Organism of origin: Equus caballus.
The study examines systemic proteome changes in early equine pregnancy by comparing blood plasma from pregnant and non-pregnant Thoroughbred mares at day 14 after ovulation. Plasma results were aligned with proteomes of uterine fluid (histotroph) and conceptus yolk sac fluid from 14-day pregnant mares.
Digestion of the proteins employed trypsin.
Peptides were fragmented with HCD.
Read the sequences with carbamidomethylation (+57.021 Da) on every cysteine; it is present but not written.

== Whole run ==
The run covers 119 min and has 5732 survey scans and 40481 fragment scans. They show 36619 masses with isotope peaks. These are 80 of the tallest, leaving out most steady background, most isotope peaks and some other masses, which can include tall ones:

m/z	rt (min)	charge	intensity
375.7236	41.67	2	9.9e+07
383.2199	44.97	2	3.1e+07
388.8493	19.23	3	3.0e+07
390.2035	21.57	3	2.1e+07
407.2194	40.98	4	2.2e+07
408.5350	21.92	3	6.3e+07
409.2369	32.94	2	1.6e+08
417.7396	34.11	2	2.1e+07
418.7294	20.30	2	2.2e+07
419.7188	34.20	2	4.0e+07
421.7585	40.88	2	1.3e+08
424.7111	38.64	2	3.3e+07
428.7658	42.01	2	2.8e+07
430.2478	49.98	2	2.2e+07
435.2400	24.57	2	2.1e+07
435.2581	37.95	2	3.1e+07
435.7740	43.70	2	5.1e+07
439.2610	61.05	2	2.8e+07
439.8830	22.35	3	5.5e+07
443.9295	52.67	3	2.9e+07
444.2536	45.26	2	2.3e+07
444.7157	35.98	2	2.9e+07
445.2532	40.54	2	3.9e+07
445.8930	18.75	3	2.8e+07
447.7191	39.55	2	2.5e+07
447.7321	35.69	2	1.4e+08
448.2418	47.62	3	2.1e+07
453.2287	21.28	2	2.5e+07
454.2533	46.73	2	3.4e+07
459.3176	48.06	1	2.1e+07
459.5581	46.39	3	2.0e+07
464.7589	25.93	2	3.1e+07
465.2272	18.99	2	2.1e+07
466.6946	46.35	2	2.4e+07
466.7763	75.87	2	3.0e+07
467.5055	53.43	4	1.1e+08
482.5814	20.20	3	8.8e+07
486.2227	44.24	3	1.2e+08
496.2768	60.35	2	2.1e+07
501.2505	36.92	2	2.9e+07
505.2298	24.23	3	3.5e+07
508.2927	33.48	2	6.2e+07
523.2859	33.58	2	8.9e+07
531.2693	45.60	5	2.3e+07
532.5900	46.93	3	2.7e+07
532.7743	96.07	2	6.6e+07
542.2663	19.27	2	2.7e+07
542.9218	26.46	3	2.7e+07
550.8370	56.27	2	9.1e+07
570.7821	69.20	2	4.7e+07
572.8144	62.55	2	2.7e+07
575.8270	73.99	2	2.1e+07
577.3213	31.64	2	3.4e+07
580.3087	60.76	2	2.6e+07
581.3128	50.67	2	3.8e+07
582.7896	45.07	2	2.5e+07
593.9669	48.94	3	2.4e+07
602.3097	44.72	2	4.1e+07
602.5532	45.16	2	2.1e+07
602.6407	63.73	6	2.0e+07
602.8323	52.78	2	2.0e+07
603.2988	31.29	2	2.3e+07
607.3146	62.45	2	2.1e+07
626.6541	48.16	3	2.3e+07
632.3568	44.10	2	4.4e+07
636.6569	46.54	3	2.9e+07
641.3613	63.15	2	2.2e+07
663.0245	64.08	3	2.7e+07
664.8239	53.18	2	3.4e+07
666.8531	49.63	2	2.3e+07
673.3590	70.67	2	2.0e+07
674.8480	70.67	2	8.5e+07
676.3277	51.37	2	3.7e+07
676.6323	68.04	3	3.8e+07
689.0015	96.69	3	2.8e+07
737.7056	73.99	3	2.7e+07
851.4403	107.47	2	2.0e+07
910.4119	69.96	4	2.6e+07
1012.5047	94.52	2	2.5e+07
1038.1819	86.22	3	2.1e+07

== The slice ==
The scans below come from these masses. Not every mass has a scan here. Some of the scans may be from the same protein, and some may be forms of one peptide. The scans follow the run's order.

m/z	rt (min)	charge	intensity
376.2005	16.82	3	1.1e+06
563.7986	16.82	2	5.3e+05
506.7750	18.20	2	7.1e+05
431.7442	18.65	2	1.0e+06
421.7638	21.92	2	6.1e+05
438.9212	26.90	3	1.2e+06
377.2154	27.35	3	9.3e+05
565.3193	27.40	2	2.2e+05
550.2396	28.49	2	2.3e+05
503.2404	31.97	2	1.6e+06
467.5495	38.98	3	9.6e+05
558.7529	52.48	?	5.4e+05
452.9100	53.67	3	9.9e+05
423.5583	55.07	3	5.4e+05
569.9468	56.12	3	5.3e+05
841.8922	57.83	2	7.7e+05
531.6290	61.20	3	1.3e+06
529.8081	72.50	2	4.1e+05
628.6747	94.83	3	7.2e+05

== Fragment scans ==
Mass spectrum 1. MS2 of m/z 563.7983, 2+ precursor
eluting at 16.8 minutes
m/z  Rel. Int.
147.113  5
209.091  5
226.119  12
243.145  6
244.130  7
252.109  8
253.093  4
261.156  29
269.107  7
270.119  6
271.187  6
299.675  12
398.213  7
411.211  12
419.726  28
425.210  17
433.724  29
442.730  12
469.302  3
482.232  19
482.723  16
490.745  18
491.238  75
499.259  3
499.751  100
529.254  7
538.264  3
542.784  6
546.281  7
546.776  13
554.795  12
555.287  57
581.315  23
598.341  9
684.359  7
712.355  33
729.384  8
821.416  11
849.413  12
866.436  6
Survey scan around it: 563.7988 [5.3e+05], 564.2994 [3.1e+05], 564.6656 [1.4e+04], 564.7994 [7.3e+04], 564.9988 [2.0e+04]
Sequences that fit:
1. RRGVEMHNK, 99%
From: Hexokinase-2 (HK2, A2PYL6)
Fragment ions: 147.113 is y1 | 243.145 is y2-H2O | 244.130 is y2-NH3 | 252.109 is int. HN | 261.156 is y2 | 269.107 is int. MH | 299.675 is b5 2+ | 398.213 is y3 | 425.210 is b7-NH3 2+ | 433.724 is b7 2+ | 469.302 is b4 | 482.232 is b8-NH3 2+ | 490.745 is b8 2+ | 529.254 is y4 | 554.795 is parent-H2O 2+ | 555.287 is parent-NH3 2+ | 581.315 is b5-NH3 | 598.341 is b5 | 712.355 is b6-NH3 | 729.384 is b6 | 849.413 is b7-NH3 | 866.436 is b7

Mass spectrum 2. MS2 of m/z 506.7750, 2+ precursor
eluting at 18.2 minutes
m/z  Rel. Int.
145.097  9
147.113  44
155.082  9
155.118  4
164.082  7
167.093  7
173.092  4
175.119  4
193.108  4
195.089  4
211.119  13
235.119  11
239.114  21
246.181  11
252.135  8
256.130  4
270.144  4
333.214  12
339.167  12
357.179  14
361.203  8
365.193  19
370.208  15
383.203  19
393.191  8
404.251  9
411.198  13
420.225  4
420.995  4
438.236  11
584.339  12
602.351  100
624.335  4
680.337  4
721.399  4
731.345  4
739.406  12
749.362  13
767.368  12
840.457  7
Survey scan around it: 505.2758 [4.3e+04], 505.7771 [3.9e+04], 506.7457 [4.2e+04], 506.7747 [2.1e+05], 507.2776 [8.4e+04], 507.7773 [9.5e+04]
Sequences that fit:
1. ATTHPTASVK, 99%
From: Hexokinase-2 (HK2, A2PYL6)
Fragment ions: 145.097 is a2 | 147.113 is y1 | 155.082 is b2-H2O | 173.092 is b2 | 211.119 is int. TH-CO | 235.119 is int. HP | 239.114 is int. TH | 246.181 is y2 | 252.135 is int. PTA-H2O | 256.130 is b3-H2O | 270.144 is int. PTA | 333.214 is y3 | 357.179 is int. PTAS | 361.203 is y7-H2O 2+ | 370.208 is y7 2+ | 383.203 is a4 | 393.191 is b4-H2O | 404.251 is y4 | 411.198 is b4 | 584.339 is y6-H2O | 602.351 is y6 | 680.337 is b7 | 721.399 is y7-H2O | 739.406 is y7 | 749.362 is b8-H2O | 767.368 is b8 | 840.457 is y8

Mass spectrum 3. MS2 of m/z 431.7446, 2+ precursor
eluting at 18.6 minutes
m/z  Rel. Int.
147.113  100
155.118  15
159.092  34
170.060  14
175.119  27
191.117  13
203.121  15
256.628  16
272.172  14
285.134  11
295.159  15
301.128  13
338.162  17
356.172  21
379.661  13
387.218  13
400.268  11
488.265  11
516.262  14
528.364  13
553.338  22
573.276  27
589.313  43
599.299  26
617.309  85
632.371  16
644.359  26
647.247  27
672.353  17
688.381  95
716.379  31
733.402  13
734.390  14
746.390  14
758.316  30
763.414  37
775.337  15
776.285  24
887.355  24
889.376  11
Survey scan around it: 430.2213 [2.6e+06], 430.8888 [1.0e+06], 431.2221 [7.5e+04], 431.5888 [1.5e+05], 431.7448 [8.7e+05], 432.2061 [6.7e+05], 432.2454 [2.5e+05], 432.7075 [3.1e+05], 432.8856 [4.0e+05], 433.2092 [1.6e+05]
Sequences that fit:
1. VMRETVK, 99%
From: Hexokinase-2 (HK2, A2PYL6)
Fragment ions: 147.113 is y1 | 203.121 is a2 | 387.218 is b3 | 488.265 is a4 | 516.262 is b4 | 589.313 is a5 | 599.299 is b5-H2O | 617.309 is b5 | 632.371 is y5 | 688.381 is a6 | 716.379 is b6 | 746.390 is y6-NH3 | 763.414 is y6

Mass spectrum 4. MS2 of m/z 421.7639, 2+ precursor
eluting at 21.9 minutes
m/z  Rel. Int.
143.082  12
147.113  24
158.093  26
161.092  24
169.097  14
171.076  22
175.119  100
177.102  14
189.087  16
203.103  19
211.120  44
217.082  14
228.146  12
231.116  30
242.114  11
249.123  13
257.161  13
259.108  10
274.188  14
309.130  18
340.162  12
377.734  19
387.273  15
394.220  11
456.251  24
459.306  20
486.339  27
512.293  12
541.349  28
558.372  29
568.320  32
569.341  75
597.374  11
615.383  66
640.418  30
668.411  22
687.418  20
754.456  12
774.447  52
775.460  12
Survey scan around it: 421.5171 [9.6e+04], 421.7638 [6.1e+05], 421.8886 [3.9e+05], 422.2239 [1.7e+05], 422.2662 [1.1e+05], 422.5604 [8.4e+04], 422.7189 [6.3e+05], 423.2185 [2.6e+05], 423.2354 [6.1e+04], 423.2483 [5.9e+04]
Sequences that fit:
1. AREVLVR, 99%
From: Hexokinase-2 (HK2, A2PYL6)
Fragment ions: 158.093 is y1-NH3 | 175.119 is y1 | 211.120 is b2-NH3 | 228.146 is b2 | 257.161 is y2-NH3 | 274.188 is y2 | 340.162 is b3-NH3 | 377.734 is y6-NH3 2+ | 387.273 is y3 | 486.339 is y4 | 541.349 is a5 | 569.341 is b5 | 597.374 is y5-H2O | 615.383 is y5 | 640.418 is a6 | 668.411 is b6 | 754.456 is y6-NH3

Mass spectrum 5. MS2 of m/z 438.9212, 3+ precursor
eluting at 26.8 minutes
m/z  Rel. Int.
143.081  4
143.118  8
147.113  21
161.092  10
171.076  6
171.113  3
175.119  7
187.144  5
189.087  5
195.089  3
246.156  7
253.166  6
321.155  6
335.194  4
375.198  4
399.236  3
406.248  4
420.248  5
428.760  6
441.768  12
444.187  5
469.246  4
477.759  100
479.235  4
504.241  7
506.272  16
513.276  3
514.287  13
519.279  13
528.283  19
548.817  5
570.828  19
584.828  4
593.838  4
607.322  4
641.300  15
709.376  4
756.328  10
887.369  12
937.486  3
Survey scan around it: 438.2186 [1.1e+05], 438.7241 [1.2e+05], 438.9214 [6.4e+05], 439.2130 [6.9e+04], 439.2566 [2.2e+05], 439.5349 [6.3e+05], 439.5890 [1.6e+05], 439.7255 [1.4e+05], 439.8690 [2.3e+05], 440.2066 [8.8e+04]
Sequences that fit:
1. IRENRGLDTLK, 99%
From: Hexokinase-2 (HK2, A2PYL6)
Fragment ions: 143.118 is int. GL-CO | 147.113 is y1 | 171.113 is int. GL | 253.166 is b2-NH3 | 335.194 is b5 2+ | 399.236 is b3 | 420.248 is b7 2+ | 469.246 is b8-NH3 2+ | 477.759 is b8 2+ | 513.276 is b4 | 514.287 is y9-H2O 2+ | 519.279 is b9-H2O 2+ | 528.283 is b9 2+ | 584.828 is b10 2+ | 709.376 is b6-NH3 | 937.486 is b8-NH3

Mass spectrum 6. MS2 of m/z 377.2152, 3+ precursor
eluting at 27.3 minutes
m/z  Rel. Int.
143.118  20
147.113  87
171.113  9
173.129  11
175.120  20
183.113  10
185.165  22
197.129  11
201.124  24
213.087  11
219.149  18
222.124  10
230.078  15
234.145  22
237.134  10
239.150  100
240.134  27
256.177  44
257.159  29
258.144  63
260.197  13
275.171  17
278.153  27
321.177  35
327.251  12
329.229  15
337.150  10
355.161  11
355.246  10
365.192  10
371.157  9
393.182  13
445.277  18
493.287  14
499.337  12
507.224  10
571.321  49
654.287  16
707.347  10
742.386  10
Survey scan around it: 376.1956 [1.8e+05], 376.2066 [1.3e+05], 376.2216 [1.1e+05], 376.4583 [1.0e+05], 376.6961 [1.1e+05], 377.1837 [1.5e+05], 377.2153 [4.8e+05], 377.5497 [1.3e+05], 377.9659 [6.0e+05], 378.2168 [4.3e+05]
Sequences that fit:
1. VRVTDNGLQK, 99%
From: Hexokinase-2 (HK2, A2PYL6)
Fragment ions: 143.118 is int. GL-CO | 147.113 is y1 | 171.113 is int. GL | 173.129 is int. VT-CO | 183.113 is int. VT-H2O | 201.124 is int. VT | 230.078 is int. DN | 239.150 is b2-NH3 | 256.177 is b2 | 257.159 is y2-H2O | 258.144 is y2-NH3 | 275.171 is y2 | 327.251 is a3 | 355.246 is b3 | 445.277 is y4 | 571.321 is b5 | 742.386 is b7

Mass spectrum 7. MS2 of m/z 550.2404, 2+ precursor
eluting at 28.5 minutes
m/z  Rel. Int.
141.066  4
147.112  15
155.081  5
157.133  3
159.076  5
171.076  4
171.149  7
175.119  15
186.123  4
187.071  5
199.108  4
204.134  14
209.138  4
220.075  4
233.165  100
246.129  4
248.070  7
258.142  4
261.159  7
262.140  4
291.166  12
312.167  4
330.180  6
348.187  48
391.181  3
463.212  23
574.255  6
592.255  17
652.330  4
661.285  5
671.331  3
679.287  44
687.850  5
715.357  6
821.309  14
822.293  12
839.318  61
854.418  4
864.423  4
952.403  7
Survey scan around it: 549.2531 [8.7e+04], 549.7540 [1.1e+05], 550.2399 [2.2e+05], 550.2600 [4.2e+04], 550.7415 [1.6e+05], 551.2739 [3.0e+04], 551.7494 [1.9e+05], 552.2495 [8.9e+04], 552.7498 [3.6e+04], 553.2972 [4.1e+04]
Sequences that fit:
1. FLCSEDGSGK, 99%
From: Hexokinase-2 (HK2, A2PYL6)
Fragment ions: 147.112 is y1 | 186.123 is y2-H2O | 204.134 is y2 | 220.075 is int. CS-CO | 233.165 is a2 | 248.070 is int. CS | 261.159 is b2 | 291.166 is y3 | 330.180 is y4-H2O | 348.187 is y4 | 463.212 is y5 | 592.255 is y6 | 679.287 is y7 | 821.309 is y8-H2O | 822.293 is y8-NH3 | 839.318 is y8 | 952.403 is y9

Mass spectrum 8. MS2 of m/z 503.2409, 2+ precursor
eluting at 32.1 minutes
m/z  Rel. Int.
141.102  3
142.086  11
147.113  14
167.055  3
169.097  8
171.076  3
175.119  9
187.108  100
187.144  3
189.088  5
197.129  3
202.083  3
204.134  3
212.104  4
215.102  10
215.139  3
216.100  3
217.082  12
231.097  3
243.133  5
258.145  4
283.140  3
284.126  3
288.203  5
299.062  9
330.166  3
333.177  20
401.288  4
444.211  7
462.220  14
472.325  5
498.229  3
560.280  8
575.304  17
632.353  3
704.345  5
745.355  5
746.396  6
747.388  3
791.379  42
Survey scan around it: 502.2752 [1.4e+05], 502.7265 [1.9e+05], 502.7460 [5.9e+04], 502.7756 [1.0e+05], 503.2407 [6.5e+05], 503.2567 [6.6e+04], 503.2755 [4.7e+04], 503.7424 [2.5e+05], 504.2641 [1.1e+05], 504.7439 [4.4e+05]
Sequences that fit:
1. DVSEIEGEK, 99%
From: Hexokinase-2 (HK2, A2PYL6)
Fragment ions: 147.113 is y1 | 187.108 is a2 | 189.088 is int. SE-CO | 215.102 is b2 | 215.139 is int. EI-CO | 217.082 is int. SE | 243.133 is int. EI | 258.145 is y2-H2O | 284.126 is b3-H2O | 330.166 is int. SEI | 333.177 is y3 | 444.211 is y4-H2O | 462.220 is y4 | 575.304 is y5 | 704.345 is y6 | 791.379 is y7

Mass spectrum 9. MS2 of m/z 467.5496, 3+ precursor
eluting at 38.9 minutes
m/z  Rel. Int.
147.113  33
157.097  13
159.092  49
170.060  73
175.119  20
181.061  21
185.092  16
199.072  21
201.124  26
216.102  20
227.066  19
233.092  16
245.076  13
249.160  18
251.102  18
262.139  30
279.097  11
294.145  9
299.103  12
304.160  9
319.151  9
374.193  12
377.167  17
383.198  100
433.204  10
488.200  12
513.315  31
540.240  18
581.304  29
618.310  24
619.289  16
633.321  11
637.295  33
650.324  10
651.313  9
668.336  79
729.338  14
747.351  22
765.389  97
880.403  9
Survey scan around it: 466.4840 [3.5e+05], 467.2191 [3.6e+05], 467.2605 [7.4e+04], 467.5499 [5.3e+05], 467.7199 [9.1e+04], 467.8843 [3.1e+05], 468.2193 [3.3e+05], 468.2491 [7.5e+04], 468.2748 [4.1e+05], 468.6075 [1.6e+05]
Sequences that fit:
1. EDLYDPSYRDK, 99%
From: Stearoyl-CoA desaturase (SCD, F7DN83)
Fragment ions: 147.113 is y1 | 157.097 is int. PS-CO | 185.092 is int. PS | 227.066 is b2-H2O | 233.092 is int. SY-H2O | 245.076 is b2 | 251.102 is int. SY | 262.139 is y2 | 279.097 is int. YD | 374.193 is y6-H2O 2+ | 383.198 is y6 2+ | 581.304 is y4 | 650.324 is y5-H2O | 651.313 is y5-NH3 | 668.336 is y5 | 765.389 is y6

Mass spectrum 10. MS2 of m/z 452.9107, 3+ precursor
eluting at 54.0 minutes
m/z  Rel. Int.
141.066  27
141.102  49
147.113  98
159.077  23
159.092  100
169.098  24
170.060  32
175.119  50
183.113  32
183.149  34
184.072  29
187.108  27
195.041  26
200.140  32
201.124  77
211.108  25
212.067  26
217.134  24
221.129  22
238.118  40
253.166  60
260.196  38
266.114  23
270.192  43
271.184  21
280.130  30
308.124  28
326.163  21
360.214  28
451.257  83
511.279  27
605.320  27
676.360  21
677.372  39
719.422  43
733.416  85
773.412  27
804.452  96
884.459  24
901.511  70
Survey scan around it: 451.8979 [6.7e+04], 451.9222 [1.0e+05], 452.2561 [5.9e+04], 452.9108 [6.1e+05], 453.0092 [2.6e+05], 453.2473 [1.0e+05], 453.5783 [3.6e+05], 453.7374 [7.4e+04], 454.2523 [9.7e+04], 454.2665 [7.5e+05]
Sequences that fit:
1. NNLNPAWRPFK, 90%
From: Copine-3 (CPNE3, A0A3Q2I5V1)
Fragment ions: 147.113 is y1 | 159.092 is imm(W) | 212.067 is b2-NH3 | 451.257 is y7 2+ | 511.279 is int. PAWR | 733.416 is y5 | 804.452 is y6 | 901.511 is y7

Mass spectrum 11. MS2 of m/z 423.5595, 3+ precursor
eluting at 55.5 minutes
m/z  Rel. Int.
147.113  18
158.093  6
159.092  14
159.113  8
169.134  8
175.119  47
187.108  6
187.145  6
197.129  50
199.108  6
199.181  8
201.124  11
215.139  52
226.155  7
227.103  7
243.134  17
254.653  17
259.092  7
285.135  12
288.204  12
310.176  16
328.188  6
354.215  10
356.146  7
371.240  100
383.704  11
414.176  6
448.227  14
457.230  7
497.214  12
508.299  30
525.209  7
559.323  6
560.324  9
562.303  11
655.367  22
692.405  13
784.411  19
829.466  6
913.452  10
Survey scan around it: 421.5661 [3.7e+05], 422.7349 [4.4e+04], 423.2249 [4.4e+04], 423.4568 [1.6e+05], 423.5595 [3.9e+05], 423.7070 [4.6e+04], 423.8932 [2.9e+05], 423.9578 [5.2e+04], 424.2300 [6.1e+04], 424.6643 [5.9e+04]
Sequences that fit:
1. EILEEFHPVR, 99%
From: NADH:ubiquinone oxidoreductase subunit C2 (NDUFC2, A0A5F5PYN9)
Fragment ions: 158.093 is y1-NH3 | 169.134 is int. PV-CO | 175.119 is y1 | 197.129 is int. PV | 215.139 is a2 | 243.134 is b2 | 254.653 is y4 2+ | 259.092 is int. EE | 285.135 is int. FH | 328.188 is y5 2+ | 354.215 is y3-NH3 | 371.240 is y3 | 383.704 is y6-H2O 2+ | 414.176 is int. EFH | 448.227 is y7-H2O 2+ | 457.230 is y7 2+ | 508.299 is y4 | 655.367 is y5 | 784.411 is y6 | 913.452 is y7

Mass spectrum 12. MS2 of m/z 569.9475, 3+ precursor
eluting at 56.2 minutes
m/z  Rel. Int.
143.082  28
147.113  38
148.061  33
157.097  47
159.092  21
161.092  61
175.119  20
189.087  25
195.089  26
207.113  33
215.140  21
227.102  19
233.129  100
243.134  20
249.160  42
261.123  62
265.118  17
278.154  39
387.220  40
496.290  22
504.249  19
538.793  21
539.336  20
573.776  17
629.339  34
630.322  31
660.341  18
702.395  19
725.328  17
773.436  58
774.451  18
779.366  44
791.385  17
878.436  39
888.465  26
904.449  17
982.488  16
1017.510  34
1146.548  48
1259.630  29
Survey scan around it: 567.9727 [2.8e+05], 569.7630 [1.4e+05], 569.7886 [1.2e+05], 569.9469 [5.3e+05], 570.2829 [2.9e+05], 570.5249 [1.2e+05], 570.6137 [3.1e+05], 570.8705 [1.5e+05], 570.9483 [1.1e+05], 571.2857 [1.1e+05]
Sequences that fit:
1. TSPYLEEDIRPEMK, 99%
From: Stearoyl-CoA desaturase (SCD, F7DN83)
Fragment ions: 147.113 is y1 | 161.092 is a2 | 189.087 is b2 | 215.140 is int. LE-CO | 227.102 is int. PE | 243.134 is int. LE | 261.123 is y2-NH3 | 278.154 is y2 | 387.220 is y6 2+ | 496.290 is int. IRPE | 504.249 is y4 | 573.776 is y9 2+ | 630.322 is y10 2+ | 773.436 is y6 | 888.465 is y7 | 1017.510 is y8 | 1146.548 is y9 | 1259.630 is y10

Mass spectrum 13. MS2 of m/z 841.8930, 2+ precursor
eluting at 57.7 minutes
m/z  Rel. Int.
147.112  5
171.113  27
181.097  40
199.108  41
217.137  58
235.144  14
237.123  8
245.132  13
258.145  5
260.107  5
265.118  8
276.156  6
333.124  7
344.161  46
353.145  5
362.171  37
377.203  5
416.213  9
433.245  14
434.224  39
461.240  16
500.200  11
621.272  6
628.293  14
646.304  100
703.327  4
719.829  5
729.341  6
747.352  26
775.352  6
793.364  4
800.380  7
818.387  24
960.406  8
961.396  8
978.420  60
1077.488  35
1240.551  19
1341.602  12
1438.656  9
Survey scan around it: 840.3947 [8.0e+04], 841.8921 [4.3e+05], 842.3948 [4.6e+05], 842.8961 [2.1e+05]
Sequences that fit:
1. MLPTYVCATPDGTEK, 99%
From: Hexokinase-2 (HK2, A2PYL6)
Fragment ions: 147.112 is y1 | 171.113 is int. PT-CO | 181.097 is int. PT-H2O | 199.108 is int. PT | 217.137 is a2 | 237.123 is int. TY-CO | 245.132 is b2 | 258.145 is y2-H2O | 260.107 is int. VC | 265.118 is int. TY | 276.156 is y2 | 333.124 is int. CAT | 344.161 is int. PTY-H2O | 362.171 is int. PTY | 377.203 is y3 | 416.213 is y4-H2O | 434.224 is y4 | 461.240 is int. PTYV | 500.200 is int. PDGTE | 621.272 is int. PTYVC | 628.293 is y6-H2O | 646.304 is y6 | 719.829 is y13 2+ | 729.341 is y7-H2O | 747.352 is y7 | 800.380 is y8-H2O | 818.387 is y8 | 960.406 is y9-H2O | 961.396 is y9-NH3 | 978.420 is y9 | 1077.488 is y10 | 1240.551 is y11 | 1341.602 is y12 | 1438.656 is y13

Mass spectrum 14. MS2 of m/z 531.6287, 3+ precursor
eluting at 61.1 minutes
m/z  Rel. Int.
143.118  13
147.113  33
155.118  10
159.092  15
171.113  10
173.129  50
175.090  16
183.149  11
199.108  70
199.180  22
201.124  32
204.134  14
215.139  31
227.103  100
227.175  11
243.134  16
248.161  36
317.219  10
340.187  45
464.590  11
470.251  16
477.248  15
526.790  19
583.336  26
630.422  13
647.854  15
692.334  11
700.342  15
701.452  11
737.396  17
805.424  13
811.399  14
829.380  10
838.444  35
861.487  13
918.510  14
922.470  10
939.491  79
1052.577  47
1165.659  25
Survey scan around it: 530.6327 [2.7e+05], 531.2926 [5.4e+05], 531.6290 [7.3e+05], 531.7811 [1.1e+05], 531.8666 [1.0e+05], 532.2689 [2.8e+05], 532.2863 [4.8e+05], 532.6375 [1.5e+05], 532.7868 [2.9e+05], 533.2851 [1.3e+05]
Sequences that fit:
1. LSPELLTTGRFETK with an M+1 precursor, 99%
From: Hexokinase-2 (HK2, A2PYL6)
Fragment ions: 147.113 is y1 | 173.129 is a2 | 199.108 is int. PE-CO | 199.180 is int. LL-CO | 201.124 is b2 | 215.139 is int. LT | 227.103 is int. PE | 227.175 is int. LL | 243.134 is int. EL | 248.161 is y2 | 340.187 is int. PEL | 464.590 is y12 3+ | 470.251 is y8 2+ | 526.790 is y9 2+ | 583.336 is y10 2+ | 647.854 is y11 2+ | 737.396 is y6 | 838.444 is y7 | 922.470 is y8-NH3 | 939.491 is y8 | 1052.577 is y9 | 1165.659 is y10

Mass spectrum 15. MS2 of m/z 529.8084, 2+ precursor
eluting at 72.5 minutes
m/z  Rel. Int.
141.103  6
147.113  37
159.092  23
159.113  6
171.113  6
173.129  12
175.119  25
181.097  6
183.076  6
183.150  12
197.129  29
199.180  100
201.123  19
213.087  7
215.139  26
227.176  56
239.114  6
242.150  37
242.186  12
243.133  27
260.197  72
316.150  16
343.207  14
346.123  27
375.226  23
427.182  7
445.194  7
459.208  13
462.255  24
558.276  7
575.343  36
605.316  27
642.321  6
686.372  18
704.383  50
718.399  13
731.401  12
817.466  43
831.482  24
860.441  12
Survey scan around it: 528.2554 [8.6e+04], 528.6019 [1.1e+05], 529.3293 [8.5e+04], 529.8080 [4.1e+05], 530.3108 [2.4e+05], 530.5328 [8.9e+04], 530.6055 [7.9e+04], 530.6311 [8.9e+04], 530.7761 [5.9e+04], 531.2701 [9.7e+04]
Sequences that fit:
1. GALLELSDLK, 99%
From: Stearoyl-CoA desaturase (SCD, F7DN83)
Fragment ions: 147.113 is y1 | 242.150 is b3 | 242.186 is y2-H2O | 260.197 is y2 | 316.150 is int. LSD | 375.226 is y3 | 445.194 is int. ELSD | 462.255 is y4 | 575.343 is y5 | 686.372 is y6-H2O | 704.383 is y6 | 817.466 is y7

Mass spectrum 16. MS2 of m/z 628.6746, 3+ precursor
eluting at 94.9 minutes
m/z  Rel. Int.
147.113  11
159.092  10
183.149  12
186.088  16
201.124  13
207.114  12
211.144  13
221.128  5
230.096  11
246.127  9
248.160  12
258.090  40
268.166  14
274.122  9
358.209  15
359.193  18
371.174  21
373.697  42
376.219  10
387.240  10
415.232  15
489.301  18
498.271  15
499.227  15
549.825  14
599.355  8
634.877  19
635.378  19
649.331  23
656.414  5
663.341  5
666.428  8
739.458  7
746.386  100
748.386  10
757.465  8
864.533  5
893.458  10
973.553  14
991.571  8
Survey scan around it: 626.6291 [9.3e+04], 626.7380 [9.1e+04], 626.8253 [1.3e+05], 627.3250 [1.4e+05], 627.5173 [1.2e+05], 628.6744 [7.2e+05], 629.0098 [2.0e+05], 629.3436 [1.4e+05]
Sequences that fit:
1. KLPLGFTFSFPCIQTK, 99%
From: Hexokinase-2 (HK2, A2PYL6)
Fragment ions: 147.113 is y1 | 183.149 is int. LP-CO | 211.144 is int. LP | 230.096 is int. PC-CO | 246.127 is int. CI-CO | 248.160 is y2 | 258.090 is int. PC | 268.166 is int. PLG | 274.122 is int. CI | 358.209 is y3-H2O | 359.193 is y3-NH3 | 371.174 is int. PCI | 373.697 is y6 2+ | 376.219 is y3 | 415.232 is int. PLGF | 489.301 is y4 | 649.331 is y5 | 656.414 is b6 | 739.458 is b7-H2O | 746.386 is y6 | 757.465 is b7 | 893.458 is y7 | 973.553 is b9-H2O | 991.571 is b9

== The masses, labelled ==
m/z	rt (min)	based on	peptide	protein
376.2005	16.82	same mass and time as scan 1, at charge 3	RRGVEMHNK	HK2
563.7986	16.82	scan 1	RRGVEMHNK	HK2
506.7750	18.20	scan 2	ATTHPTASVK	HK2
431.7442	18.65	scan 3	VMRETVK	HK2
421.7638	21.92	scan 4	AREVLVR	HK2
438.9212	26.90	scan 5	IRENRGLDTLK	HK2
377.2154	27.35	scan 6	VRVTDNGLQK	HK2
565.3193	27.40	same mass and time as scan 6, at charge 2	VRVTDNGLQK	HK2
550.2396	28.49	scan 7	FLCSEDGSGK	HK2
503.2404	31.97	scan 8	DVSEIEGEK	HK2
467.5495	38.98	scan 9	EDLYDPSYRDK	SCD
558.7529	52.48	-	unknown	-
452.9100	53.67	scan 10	NNLNPAWRPFK	CPNE3
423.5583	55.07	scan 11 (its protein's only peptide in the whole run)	EILEEFHPVR	NDUFC2 (rests on one peptide)
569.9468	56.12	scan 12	TSPYLEEDIRPEMK	SCD
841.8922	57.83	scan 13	MLPTYVCATPDGTEK	HK2
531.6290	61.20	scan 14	LSPELLTTGRFETK with an M+1 precursor	HK2
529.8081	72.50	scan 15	GALLELSDLK	SCD
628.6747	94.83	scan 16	KLPLGFTFSFPCIQTK	HK2

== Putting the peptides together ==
- Scans 1, 2, 3, 4, 5, 6, 7, 8, 13, 14 and 16: 11 peptides of Hexokinase-2 (HK2, A2PYL6). These scans cover residues 53-62, 95-104, 147-162, 324-346, 352-358, 442-451, 511-525, 550-558, 845-855 and 874-880 of its 917 residues.
- Scans 9, 12 and 15: 3 peptides of Stearoyl-CoA desaturase (SCD, F7DN83). These scans cover residues 38-62 and 197-206 of its 364 residues.